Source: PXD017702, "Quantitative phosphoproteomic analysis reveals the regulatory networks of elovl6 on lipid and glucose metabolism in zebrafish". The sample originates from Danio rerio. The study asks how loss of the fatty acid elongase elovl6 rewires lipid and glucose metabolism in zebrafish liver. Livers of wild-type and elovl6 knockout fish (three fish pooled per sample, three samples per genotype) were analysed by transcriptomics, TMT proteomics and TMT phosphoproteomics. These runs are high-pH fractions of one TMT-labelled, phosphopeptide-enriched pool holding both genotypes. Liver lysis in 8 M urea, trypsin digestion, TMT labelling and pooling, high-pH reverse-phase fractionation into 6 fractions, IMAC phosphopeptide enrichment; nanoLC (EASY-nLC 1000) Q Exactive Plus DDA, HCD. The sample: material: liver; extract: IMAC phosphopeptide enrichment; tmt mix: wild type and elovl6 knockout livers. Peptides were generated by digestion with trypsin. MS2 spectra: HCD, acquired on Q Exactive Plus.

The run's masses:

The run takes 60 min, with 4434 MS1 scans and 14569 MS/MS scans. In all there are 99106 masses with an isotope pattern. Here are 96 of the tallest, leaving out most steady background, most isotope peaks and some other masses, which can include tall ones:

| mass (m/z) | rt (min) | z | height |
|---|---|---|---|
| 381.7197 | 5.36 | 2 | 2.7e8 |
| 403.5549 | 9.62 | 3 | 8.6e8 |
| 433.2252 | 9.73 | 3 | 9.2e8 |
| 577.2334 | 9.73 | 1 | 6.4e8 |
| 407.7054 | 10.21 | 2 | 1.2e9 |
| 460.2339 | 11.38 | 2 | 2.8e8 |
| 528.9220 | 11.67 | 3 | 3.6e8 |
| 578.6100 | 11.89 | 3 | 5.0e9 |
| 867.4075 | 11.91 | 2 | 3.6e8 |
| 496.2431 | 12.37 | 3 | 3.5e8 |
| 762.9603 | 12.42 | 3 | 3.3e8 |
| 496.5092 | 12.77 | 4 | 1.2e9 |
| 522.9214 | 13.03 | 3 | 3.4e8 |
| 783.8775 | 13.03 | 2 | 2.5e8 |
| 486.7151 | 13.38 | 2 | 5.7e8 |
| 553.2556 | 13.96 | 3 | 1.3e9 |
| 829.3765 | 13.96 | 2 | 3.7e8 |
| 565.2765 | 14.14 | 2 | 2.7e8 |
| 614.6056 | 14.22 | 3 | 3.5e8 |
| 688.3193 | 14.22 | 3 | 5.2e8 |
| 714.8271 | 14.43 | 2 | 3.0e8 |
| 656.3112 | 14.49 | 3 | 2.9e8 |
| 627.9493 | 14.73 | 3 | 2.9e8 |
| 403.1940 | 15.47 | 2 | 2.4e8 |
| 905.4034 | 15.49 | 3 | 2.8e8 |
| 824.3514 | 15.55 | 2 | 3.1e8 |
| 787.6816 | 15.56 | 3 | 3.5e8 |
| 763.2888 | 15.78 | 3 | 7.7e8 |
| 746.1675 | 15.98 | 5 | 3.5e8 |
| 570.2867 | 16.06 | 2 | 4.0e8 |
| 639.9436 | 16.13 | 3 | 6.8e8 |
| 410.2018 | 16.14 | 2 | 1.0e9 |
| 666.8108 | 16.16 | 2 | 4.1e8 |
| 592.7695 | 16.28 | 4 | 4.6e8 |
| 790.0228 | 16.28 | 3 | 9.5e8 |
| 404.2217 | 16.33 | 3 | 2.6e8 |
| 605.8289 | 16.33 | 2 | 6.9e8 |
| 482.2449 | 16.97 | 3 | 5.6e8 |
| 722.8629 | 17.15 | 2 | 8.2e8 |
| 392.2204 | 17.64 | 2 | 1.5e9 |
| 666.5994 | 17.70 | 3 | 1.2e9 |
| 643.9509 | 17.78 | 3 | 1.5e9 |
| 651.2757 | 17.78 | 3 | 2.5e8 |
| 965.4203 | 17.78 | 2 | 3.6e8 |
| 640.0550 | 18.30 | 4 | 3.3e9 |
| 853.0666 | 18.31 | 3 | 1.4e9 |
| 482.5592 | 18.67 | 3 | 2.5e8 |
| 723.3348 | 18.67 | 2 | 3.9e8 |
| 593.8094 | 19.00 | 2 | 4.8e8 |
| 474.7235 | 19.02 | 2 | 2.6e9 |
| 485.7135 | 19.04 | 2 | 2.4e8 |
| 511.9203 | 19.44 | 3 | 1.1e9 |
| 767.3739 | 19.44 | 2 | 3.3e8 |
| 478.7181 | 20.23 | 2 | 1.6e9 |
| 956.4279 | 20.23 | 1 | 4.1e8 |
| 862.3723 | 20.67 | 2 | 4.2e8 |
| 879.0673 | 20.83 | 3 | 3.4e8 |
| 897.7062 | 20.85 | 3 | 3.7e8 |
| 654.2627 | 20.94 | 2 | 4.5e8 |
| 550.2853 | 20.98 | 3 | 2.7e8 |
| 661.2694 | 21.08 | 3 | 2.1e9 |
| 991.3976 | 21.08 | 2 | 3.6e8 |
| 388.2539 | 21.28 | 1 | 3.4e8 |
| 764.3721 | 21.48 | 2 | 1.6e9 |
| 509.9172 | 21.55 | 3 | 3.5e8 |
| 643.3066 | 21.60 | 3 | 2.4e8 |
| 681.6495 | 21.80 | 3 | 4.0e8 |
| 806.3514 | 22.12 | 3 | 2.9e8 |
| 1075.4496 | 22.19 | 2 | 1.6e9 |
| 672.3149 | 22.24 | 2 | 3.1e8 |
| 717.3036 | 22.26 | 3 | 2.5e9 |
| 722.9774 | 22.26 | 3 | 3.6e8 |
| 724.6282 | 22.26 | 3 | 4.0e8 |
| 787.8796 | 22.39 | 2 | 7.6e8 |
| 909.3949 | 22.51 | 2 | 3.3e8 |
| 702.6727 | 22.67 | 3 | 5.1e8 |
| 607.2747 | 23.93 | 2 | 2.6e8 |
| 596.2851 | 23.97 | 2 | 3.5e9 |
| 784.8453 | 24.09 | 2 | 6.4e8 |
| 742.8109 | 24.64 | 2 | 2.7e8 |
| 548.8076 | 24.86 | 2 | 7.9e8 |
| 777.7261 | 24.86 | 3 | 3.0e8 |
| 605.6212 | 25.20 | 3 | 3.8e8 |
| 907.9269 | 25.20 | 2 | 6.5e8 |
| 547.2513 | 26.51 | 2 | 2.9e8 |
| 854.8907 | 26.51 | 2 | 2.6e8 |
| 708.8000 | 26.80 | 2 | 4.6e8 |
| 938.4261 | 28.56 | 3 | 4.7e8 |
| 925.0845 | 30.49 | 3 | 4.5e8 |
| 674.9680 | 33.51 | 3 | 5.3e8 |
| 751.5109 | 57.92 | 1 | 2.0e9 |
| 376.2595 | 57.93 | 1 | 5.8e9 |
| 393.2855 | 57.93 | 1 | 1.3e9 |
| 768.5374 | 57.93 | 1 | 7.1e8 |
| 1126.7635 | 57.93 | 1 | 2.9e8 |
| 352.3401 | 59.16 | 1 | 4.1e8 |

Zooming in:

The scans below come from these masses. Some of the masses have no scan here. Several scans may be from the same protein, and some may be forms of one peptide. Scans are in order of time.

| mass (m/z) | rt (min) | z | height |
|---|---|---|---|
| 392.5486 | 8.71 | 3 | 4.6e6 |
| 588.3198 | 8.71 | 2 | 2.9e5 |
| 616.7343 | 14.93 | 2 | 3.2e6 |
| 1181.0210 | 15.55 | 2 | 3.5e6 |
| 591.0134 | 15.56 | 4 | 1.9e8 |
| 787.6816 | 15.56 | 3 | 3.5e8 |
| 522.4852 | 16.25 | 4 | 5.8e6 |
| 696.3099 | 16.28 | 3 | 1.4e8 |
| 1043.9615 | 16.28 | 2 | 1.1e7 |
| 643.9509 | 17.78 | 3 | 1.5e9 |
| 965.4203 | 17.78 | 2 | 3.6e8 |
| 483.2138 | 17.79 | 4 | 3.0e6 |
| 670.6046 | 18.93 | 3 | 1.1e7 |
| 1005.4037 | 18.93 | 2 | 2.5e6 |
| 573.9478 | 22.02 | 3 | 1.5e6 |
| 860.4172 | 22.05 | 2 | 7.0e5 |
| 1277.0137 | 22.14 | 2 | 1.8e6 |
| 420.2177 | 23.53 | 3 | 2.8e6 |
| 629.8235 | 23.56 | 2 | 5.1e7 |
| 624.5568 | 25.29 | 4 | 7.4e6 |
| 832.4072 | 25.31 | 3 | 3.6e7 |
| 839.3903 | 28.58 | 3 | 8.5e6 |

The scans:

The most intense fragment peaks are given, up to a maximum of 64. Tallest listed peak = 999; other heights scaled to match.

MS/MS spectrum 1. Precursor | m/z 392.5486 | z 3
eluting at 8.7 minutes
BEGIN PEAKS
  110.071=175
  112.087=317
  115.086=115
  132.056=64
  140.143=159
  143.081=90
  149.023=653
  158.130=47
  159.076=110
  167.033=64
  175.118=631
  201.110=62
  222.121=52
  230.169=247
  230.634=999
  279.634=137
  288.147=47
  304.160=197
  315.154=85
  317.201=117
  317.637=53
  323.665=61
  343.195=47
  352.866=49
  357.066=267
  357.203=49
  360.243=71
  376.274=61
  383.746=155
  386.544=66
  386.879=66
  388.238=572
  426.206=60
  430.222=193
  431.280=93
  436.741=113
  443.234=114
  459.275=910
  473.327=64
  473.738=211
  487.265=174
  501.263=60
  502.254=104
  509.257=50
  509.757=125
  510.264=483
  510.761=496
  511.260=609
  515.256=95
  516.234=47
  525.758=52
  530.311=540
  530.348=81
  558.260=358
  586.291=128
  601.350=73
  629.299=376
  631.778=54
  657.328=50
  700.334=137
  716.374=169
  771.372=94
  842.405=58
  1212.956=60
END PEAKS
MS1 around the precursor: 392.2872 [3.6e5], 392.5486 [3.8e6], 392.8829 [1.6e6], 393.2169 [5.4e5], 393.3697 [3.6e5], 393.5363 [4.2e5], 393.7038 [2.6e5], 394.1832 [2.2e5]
Putative peptide: [TMT6plex]-SAAAADRER
Match confidence: 0.99
Next best: none close
Protein: Golgi phosphoprotein 3 (golph3a, Q503S3)
Assigned peaks:
y1 175.118
y2 304.160
y3^2 230.634
y4^2 288.147
y5^2 323.665
y8^2 430.222
b1 317.201
b2 388.238
b3 459.275
b4 530.311
b5 601.350
b6 716.374
b7^2 436.741
b8^2 501.263
y3-17 443.234
y3-17^2 222.121
y4-17 558.260
y4-17^2 279.634
y5-17 629.299
y5-17^2 315.154
y6-17 700.334
y7-17 771.372
y8-17 842.405
a2 360.243
a3 431.280
precursor-18^3 386.544
int(AA-28) 115.086
int(AA) 143.081
imm R-17 112.087
intact tag 230.169
precursor-18^3 13C 386.879

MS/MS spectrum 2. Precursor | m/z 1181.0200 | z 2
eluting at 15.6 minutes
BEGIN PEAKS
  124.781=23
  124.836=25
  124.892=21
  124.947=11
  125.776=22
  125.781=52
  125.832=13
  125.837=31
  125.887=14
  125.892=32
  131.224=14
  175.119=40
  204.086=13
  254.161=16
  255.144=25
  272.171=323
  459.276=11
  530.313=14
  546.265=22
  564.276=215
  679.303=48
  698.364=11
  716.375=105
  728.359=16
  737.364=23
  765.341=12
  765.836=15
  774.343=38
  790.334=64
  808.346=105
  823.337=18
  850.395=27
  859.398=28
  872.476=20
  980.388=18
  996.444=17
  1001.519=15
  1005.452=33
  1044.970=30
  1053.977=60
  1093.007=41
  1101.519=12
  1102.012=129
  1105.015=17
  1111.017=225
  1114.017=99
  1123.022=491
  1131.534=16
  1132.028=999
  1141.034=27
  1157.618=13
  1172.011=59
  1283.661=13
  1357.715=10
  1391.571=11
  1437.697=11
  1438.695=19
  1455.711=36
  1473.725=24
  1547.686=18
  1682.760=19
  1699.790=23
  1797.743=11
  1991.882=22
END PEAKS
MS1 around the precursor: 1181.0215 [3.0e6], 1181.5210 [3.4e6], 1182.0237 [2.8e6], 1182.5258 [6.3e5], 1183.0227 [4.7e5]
Compared with scan 1, this peptide measures about 1185.40 Da heavier. The peaks in common include that scan's b3, b4, b6 and y1. Moved by the same mass, divided by the ion's charge: that scan's y3^2 to 823.337 (y13^2 here).
Putative peptide: [TMT6plex]-SAAAADRERGS[Phospho]GDEDYEPR
Match confidence: 0.99
Next best: none close
Protein: Golgi phosphoprotein 3 (golph3a, Q503S3)
Assigned peaks:
y1 175.119
y2 272.171
y4 564.276
y5 679.303
y6 808.346
y8 980.388
y13^2 823.337
b3 459.276
b4 530.313
b6 716.375
b7 872.476
b8 1001.519
b9 1157.618
b15 1797.743
y2-18 254.161
y2-17 255.144
y4-18 546.265
y6-18 790.334
y12-98 1391.571
y13-98 1547.686
y13-98^2 774.343
b6-18 698.364
b11-98 1283.661
b13-98 1455.711
b13-98^2 728.359
b15-98 1699.790
b15-98^2 850.395
b17-98 1991.882
b17-98^2 996.444
b18-98^2 1044.970
precursor-98^2 1132.028
precursor-18^2 1172.011

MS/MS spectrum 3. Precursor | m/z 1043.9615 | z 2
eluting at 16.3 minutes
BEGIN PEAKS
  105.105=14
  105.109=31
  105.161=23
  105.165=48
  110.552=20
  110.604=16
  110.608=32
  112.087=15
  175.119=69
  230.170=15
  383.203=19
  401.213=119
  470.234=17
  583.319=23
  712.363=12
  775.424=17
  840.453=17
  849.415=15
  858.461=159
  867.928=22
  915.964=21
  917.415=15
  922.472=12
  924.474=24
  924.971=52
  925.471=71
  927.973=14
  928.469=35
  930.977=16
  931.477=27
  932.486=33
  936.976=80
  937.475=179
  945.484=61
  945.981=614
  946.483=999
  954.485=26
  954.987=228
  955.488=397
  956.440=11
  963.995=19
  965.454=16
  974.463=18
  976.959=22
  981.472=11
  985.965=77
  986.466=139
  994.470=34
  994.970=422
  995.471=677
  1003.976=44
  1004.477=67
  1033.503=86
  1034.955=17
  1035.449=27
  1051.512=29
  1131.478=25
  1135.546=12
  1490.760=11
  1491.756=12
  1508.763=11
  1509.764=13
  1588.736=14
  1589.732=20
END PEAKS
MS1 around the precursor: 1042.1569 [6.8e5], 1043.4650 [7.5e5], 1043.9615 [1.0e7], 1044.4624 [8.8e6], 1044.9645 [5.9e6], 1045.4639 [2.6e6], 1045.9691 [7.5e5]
Putative peptide: [TMT6plex]-SSAGSRT[Phospho]PSHELS[Phospho]PER
Match confidence: 0.90
Next best: [TMT6plex]-S[Phospho]SAGSRTPSHELS[Phospho]PER (0.05)
The fragments leave the site open.
Protein: Thyroid hormone receptor-associated protein 3b isoform X1 (thrap3b, A0AB32TCL0)
Assigned peaks, taking the likeliest candidate:
y1 175.119
y3 401.213
y9 1131.478
b6 775.424
b7 956.440
y3-18 383.203
y4-98 470.234
y5-98 583.319
y6-98 712.363
y7-98 849.415
y9-98 1033.503
b7-98 858.461
b13-98 1588.736
precursor-98^2 994.970
precursor-18^2 1034.955
precursor-17^2 1035.449
imm R-17 112.087
intact tag 230.170
precursor-98^2 13C 995.471
b13-98 13C 1589.732

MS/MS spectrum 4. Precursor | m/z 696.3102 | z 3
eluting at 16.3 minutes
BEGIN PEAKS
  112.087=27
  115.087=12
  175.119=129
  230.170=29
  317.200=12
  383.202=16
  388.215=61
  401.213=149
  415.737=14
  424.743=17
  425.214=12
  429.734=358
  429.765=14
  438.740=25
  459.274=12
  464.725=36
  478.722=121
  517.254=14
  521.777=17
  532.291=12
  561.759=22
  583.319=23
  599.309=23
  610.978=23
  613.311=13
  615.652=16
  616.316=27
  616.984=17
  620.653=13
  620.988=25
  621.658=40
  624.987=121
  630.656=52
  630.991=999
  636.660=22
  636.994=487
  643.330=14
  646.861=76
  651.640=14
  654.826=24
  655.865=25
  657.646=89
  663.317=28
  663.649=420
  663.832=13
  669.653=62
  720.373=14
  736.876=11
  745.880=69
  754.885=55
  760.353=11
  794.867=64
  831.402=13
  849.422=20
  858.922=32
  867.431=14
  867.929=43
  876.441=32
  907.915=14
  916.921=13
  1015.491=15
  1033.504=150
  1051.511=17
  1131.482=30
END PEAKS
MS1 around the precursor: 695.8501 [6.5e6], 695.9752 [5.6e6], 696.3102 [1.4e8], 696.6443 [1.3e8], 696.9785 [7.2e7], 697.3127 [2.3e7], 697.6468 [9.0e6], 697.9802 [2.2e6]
The same neutral mass as scan 3, in a different charge state and at about the same time. Recurring here: scan 3's y1, y3 and y9.
Putative peptide: [TMT6plex]-SSAGSRT[Phospho]PSHELS[Phospho]PER
Match confidence: 0.98
Next best: none close
Protein: Thyroid hormone receptor-associated protein 3b isoform X1 (thrap3b, A0AB32TCL0)
Assigned peaks:
y1 175.119
y3 401.213
y9 1131.482
b1 317.200
b4 532.291
b6^2 388.215
b7^2 478.722
b12^2 760.353
y3-18 383.202
y5-98 583.319
y7-98 849.422
y7-98^2 425.214
y9-98 1033.504
y9-98^2 517.254
b7-98^2 429.734
b9-98^2 521.777
b9-18^2 561.759
b11-98^2 654.826
b13-98^2 794.867
b15-98^2 907.915
precursor-98^3 663.649
imm R-17 112.087
intact tag 230.170

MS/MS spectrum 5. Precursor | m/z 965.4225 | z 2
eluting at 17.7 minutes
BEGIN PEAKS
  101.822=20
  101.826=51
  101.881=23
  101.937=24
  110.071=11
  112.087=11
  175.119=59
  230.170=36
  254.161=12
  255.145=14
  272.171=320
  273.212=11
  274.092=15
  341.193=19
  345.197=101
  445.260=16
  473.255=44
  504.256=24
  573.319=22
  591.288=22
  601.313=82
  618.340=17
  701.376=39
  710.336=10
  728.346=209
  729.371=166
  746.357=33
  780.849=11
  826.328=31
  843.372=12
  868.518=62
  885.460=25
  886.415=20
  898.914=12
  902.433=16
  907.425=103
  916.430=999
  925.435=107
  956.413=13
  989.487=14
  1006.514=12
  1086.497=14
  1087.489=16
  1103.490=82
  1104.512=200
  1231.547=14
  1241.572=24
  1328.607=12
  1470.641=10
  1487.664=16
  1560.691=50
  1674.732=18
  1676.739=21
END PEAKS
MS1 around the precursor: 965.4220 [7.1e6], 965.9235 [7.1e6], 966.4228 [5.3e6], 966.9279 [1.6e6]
Putative peptide: [TMT6plex]-DQQQPYDHSYS[Phospho]PR
Match confidence: 0.99
Next best: none close
Protein: Thyroid hormone receptor-associated protein 3b isoform X1 (thrap3b, A0AB32TCL0)
Assigned peaks:
y1 175.119
y2 272.171
y6 826.328
b1 345.197
b2 473.255
b3 601.313
b4 729.371
b6 989.487
b7 1104.512
b8 1241.572
b9 1328.607
y2-18 254.161
y2-17 255.145
y3-98 341.193
y4-98 504.256
y5-98 591.288
y6-98 728.346
y7-98 843.372
y9-98 1103.490
y10-98 1231.547
y12-98 1487.664
b7-18 1086.497
b7-17 1087.489
b11-98 1560.691
b11-98^2 780.849
a2 445.260
a3 573.319
a4 701.376
precursor-98^2 916.430
precursor-18^2 956.413
imm H 110.071
imm R-17 112.087
intact tag 230.170

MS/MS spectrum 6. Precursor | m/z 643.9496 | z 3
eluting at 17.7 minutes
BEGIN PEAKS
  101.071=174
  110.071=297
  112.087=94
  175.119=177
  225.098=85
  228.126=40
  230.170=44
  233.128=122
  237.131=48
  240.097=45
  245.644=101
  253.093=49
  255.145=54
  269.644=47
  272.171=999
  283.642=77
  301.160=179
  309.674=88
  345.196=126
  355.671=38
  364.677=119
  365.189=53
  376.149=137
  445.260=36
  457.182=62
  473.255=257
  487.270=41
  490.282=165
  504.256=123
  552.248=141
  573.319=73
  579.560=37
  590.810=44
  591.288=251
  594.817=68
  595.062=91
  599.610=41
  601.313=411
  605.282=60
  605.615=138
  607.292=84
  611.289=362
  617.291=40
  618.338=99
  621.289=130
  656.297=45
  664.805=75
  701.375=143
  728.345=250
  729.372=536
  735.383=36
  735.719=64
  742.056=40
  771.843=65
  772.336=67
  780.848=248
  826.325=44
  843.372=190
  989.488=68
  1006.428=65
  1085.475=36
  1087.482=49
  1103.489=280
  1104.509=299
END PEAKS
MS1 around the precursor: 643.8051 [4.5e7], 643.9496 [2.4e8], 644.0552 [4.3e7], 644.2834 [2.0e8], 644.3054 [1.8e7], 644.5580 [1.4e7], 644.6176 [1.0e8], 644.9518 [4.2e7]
Same neutral mass as scan 5, in a different charge state and at about the same time. Shared peaks include that scan's b2, b3, b4, b6, b7, y1, y2 and y6.
Putative peptide: [TMT6plex]-DQQQPYDHSYS[Phospho]PR
Match confidence: 0.99
Next best: none close
Protein: Thyroid hormone receptor-associated protein 3b isoform X1 (thrap3b, A0AB32TCL0)
Assigned peaks:
y1 175.119
y2 272.171
y6 826.325
b1 345.196
b2 473.255
b3 601.313
b4 729.372
b6 989.488
b7 1104.509
b8^2 621.289
b9^2 664.805
y2-17 255.145
y4-98 504.256
y5-98 591.288
y6-98 728.345
y6-98^2 364.677
y7-98 843.372
y8-98 1006.428
y9-98 1103.489
y9-98^2 552.248
b7-17 1087.482
b9-17^2 656.297
b11-98^2 780.848
a2 445.260
a3 573.319
a4 701.375
precursor-98^3 611.289
int(HS) 225.098
int(DH) 253.093
int(PYD) 376.149
imm Q 101.071
imm H 110.071
imm R-17 112.087
intact tag 230.170

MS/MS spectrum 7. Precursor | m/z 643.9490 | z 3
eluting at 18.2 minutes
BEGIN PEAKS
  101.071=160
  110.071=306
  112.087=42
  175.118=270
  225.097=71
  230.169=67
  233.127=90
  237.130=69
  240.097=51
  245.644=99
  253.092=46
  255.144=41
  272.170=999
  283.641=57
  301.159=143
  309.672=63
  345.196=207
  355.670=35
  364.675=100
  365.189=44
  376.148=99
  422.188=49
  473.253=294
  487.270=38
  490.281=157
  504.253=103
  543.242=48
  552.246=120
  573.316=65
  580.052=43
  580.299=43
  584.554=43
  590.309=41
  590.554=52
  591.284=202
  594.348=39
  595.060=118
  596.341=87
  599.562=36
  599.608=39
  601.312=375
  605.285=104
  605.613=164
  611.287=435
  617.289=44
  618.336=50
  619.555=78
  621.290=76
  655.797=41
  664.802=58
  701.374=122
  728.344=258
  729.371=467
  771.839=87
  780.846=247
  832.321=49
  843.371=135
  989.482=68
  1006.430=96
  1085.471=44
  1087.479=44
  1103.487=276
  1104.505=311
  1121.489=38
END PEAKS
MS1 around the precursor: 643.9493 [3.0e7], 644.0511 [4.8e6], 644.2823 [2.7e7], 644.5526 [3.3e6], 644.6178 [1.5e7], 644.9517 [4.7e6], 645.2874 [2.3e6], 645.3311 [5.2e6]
Same precursor as scan 6. The peaks in common include that scan's b3, b4, b6, b7, b8^2, b9^2, y1 and y2.
Putative peptide: [TMT6plex]-DQQQPYDHSYS[Phospho]PR
Match confidence: 0.98
Next best: none close
Protein: Thyroid hormone receptor-associated protein 3b isoform X1 (thrap3b, A0AB32TCL0)
Assigned peaks:
y1 175.118
y2 272.170
b1 345.196
b2 473.253
b3 601.312
b4 729.371
b6 989.482
b7 1104.505
b8^2 621.290
b9^2 664.802
y2-17 255.144
y4-98 504.253
y5-98 591.284
y6-98 728.344
y6-98^2 364.675
y7-98 843.371
y7-98^2 422.188
y8-98 1006.430
y9-98 1103.487
y9-98^2 552.246
b7-17 1087.479
b9-18^2 655.797
b11-98^2 780.846
a3 573.316
a4 701.374
precursor-98^3 611.287
int(HS) 225.097
int(DH) 253.092
int(PYD) 376.148
imm Q 101.071
imm H 110.071
imm R-17 112.087
intact tag 230.169

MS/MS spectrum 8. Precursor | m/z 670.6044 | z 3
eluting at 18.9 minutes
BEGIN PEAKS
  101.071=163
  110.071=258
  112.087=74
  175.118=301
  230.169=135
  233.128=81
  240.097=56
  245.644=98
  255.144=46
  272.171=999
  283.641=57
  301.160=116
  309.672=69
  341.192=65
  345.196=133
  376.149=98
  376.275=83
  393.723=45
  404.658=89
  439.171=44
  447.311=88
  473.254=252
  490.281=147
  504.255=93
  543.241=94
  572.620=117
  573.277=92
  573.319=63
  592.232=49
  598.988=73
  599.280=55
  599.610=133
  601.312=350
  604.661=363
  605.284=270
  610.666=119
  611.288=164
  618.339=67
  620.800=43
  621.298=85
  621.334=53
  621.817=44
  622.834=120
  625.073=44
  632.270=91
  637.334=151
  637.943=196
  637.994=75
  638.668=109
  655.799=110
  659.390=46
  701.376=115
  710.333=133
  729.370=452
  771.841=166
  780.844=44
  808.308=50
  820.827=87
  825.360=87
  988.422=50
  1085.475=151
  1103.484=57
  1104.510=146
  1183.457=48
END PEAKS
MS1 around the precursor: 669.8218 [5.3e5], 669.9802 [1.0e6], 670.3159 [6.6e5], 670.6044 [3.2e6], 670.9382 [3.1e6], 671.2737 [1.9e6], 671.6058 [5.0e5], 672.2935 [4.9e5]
Compared with scan 5, the neutral mass is about 79.96 Da heavier. Recurring here: scan 5's b1, b2, b3, b4, b7, y1 and y2.
Putative peptide: [TMT6plex]-DQQQPYDHS[Phospho]YS[Phospho]PR
Match confidence: 0.99
Next best: none close
Protein: Thyroid hormone receptor-associated protein 3b isoform X1 (thrap3b, A0AB32TCL0)
Assigned peaks:
y1 175.118
y2 272.171
y3 439.171
b1 345.196
b2 473.254
b3 601.312
b4 729.370
b7 1104.510
y2-17 255.144
y3-98 341.192
y4-98 504.255
y6-98 808.308
y6-98^2 404.658
y9-98 1183.457
y9-98^2 592.232
b9-98^2 655.799
b11-98^2 820.827
a3 573.319
a4 701.376
precursor-98^3 637.943
int(PYD) 376.149
imm Q 101.071
imm H 110.071
imm R-17 112.087
intact tag 230.169

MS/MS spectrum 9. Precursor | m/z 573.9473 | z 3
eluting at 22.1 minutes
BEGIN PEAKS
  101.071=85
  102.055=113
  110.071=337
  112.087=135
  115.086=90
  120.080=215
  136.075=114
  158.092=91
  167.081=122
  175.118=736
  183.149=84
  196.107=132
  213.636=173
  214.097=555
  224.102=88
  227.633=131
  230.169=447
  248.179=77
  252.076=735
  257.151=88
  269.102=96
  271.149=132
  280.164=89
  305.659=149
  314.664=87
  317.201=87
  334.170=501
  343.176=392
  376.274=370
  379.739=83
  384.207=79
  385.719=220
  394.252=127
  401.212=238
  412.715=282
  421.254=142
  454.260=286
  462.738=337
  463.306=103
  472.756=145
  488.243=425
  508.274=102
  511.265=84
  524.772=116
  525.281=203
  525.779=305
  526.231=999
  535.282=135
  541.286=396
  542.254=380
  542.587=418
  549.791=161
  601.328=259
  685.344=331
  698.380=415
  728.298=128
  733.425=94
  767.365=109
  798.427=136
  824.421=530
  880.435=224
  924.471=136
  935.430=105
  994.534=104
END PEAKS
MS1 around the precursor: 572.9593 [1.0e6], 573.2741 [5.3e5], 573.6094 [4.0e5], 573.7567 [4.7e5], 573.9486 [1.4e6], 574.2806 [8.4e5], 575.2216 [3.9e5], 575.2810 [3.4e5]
Putative peptide: [TMT6plex]-SHSSGLGS[Phospho]PLSPER
Match confidence: 0.99
Next best: none close
Protein: Histidine ammonia-lyase isoform X1 (hal, A0AC58IU14)
Assigned peaks:
y1 175.118
y3 401.212
y4 488.243
y5 601.328
y6 698.380
b1 317.201
b2 454.260
b2^2 227.633
b3 541.286
b3^2 271.149
b4^2 314.664
b5 685.344
b5^2 343.176
b6 798.427
y1-17 158.092
y7-98^2 384.207
y8-98 824.421
y8-98^2 412.715
y10-98 994.534
b4-18^2 305.659
b5-18^2 334.170
b8-98 924.471
b8-98^2 462.738
b9-98^2 511.265
imm E 102.055
imm H 110.071
imm R-17 112.087
intact tag 230.169

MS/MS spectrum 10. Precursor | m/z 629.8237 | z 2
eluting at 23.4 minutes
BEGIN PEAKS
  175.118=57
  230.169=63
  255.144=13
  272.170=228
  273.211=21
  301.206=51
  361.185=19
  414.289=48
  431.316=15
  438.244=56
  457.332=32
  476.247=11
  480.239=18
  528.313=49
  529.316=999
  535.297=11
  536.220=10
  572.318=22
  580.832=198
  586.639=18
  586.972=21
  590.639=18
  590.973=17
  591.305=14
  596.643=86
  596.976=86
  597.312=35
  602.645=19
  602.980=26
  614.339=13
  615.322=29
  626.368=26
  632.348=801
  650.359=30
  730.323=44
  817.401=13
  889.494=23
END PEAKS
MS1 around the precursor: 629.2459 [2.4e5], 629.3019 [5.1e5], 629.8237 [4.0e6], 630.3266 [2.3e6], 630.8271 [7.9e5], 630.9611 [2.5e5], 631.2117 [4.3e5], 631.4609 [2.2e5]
Putative peptide: [TMT6plex]-ALDPPPS[Phospho]PR
Match confidence: 0.99
Next best: none close
Protein: Histidine ammonia-lyase isoform X1 (hal, A0AC58IU14)
Assigned peaks:
y1 175.118
y2 272.170
y4 536.220
y6 730.323
b1 301.206
b2 414.289
b3 529.316
b4 626.368
y2-17 255.144
y4-98 438.244
y5-98 535.297
y6-98 632.348
b7-98 889.494
a1 273.211
precursor-98^2 580.832
intact tag 230.169

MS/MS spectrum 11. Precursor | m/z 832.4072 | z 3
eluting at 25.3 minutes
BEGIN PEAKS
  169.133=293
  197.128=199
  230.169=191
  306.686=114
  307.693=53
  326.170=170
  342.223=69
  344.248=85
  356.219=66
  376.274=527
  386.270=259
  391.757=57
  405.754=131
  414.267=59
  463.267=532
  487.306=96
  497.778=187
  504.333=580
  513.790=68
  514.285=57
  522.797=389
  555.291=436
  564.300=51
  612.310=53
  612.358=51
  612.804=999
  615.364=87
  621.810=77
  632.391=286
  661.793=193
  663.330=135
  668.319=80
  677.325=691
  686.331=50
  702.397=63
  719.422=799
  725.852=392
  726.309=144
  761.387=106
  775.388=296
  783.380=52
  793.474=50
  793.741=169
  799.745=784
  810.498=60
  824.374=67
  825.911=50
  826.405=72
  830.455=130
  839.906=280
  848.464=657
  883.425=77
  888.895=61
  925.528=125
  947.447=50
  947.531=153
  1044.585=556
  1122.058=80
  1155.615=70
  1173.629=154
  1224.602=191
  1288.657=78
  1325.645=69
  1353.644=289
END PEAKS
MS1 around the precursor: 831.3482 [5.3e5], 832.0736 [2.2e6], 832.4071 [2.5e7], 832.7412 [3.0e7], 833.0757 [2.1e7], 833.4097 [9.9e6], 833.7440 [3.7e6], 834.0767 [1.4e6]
Putative peptide: [TMT6plex]-RPEVVDS[Phospho]DDEPVESQQK[TMT6plex]
Match confidence: 0.99
Next best: none close
Protein: DNA polymerase delta subunit 3 (pold3, A0A8M1N920)
Assigned peaks:
y1 376.274
y2 504.333
y3 632.391
y4 719.422
y5 848.464
y6 947.531
y7 1044.585
y7^2 522.797
y8 1173.629
y9 1288.657
b1 386.270
b3^2 306.686
b4^2 356.219
b5 810.498
b5^2 405.754
b6 925.528
b6^2 463.267
b9^2 661.793
b10^2 726.309
b12^2 824.374
b13^2 888.895
y2-17 487.306
y3-17 615.364
y4-17 702.397
y5-18 830.455
y7-18^2 513.790
y7-17^2 514.285
y8-18 1155.615
b5-17 793.474
b7-98^2 497.778
b8-98^2 555.291
b9-98 1224.602
b9-98^2 612.804
b10-98 1353.644
b10-98^2 677.325
b11-98^2 725.852
b12-98^2 775.388
b13-98^2 839.906
b14-98^2 883.425
b15-98^2 947.447
precursor-98^3 799.745
precursor-18^3 826.405
int(PV-28) 169.133
int(PV) 197.128
int(PEV) 326.170
intact tag 230.169

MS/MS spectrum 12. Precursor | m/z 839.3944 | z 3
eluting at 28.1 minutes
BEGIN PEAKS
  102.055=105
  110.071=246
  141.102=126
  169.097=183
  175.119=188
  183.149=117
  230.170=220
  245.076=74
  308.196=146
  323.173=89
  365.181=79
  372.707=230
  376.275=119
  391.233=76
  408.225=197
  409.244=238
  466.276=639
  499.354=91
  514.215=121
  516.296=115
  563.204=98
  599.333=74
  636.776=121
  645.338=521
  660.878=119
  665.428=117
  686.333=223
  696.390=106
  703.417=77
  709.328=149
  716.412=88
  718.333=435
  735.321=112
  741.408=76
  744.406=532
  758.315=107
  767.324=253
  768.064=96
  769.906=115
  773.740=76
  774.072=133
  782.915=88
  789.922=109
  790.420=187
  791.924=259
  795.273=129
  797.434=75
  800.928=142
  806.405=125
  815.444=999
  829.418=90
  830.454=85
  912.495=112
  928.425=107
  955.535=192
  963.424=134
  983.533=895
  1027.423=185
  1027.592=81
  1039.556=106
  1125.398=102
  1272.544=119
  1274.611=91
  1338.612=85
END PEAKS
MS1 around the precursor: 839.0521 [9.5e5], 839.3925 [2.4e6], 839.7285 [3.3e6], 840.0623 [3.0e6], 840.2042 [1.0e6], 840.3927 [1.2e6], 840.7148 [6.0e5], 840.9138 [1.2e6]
Putative peptide: [TMT6plex]-GTQEVAPAPPLTPDS[Phospho]HTGM[Oxidation]ER
Match confidence: 0.60
Next best: [TMT6plex]-GTQEVAPAPPLTPDSHT[Phospho]GM[Oxidation]ER (0.30)
The fragments leave the site open.
Protein: Casein kinase I isoform delta-A (csnk1da, Q7T2E3)
Assigned peaks, taking the likeliest candidate:
y1 175.119
y9 1125.398
y9^2 563.204
y13^2 767.324
b3 516.296
b4 645.338
b5 744.406
b6 815.444
b7 912.495
b8 983.533
y9-98 1027.423
y9-98^2 514.215
y12-98 1338.612
y13-98^2 718.333
y13-64^2 735.321
y13-18^2 758.315
b6-18 797.434
a5 716.412
a8 955.535
int(AP-28) 141.102
int(AP) 169.097
int(PPL) 308.196
int(PPLT) 409.244
imm E 102.055
imm H 110.071
intact tag 230.170

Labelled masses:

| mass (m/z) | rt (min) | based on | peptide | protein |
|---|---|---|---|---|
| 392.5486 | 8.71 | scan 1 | [TMT6plex]-SAAAADRER | golph3a |
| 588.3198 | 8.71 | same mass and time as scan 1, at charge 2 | [TMT6plex]-SAAAADRER | golph3a |
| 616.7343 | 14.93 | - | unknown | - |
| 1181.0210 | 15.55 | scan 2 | [TMT6plex]-SAAAADRERGS[Phospho]GDEDYEPR | golph3a |
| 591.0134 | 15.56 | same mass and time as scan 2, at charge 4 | [TMT6plex]-SAAAADRERGS[Phospho]GDEDYEPR | golph3a |
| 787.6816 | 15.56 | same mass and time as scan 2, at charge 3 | [TMT6plex]-SAAAADRERGS[Phospho]GDEDYEPR | golph3a |
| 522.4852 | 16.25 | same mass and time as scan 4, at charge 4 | [TMT6plex]-SSAGSRT[Phospho]PSHELS[Phospho]PER | thrap3b |
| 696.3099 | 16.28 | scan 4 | [TMT6plex]-SSAGSRT[Phospho]PSHELS[Phospho]PER | thrap3b |
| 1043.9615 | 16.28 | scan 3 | [TMT6plex]-SSAGSRT[Phospho]PSHELS[Phospho]PER (site uncertain) | thrap3b |
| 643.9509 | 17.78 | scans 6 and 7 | [TMT6plex]-DQQQPYDHSYS[Phospho]PR | thrap3b |
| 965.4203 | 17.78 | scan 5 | [TMT6plex]-DQQQPYDHSYS[Phospho]PR | thrap3b |
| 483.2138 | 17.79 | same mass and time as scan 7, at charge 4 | [TMT6plex]-DQQQPYDHSYS[Phospho]PR | thrap3b |
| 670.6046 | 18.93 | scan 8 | [TMT6plex]-DQQQPYDHS[Phospho]YS[Phospho]PR | thrap3b |
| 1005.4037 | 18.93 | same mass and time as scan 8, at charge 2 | [TMT6plex]-DQQQPYDHS[Phospho]YS[Phospho]PR | thrap3b |
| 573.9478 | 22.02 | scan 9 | [TMT6plex]-SHSSGLGS[Phospho]PLSPER | hal |
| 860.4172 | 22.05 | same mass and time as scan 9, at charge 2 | [TMT6plex]-SHSSGLGS[Phospho]PLSPER | hal |
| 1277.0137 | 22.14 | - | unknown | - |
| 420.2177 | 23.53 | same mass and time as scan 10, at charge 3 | [TMT6plex]-ALDPPPS[Phospho]PR | hal |
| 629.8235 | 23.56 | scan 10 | [TMT6plex]-ALDPPPS[Phospho]PR | hal |
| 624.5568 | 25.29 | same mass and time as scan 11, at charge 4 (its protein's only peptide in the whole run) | [TMT6plex]-RPEVVDS[Phospho]DDEPVESQQK[TMT6plex] | pold3 (rests on one peptide) |
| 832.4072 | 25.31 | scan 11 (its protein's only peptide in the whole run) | [TMT6plex]-RPEVVDS[Phospho]DDEPVESQQK[TMT6plex] | pold3 (rests on one peptide) |
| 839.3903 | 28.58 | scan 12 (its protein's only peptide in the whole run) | [TMT6plex]-GTQEVAPAPPLTPDS[Phospho]HTGM[Oxidation]ER (site uncertain) | csnk1da (rests on one peptide) |

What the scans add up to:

- Scans 1 and 2: 2 peptides of Golgi phosphoprotein 3 (golph3a, Q503S3). These scans cover residues 21-39 of its 295 residues.
- Scans 3, 4, 5, 6, 7 and 8: 2 peptides of Thyroid hormone receptor-associated protein 3b isoform X1 (thrap3b, A0AB32TCL0). These scans cover residues 132-144 and 660-675 of its 898 residues.
- Scans 9 and 10: 2 peptides of Histidine ammonia-lyase isoform X1 (hal, A0AC58IU14). These scans cover residues 253-266 and 700-708 of its 714 residues.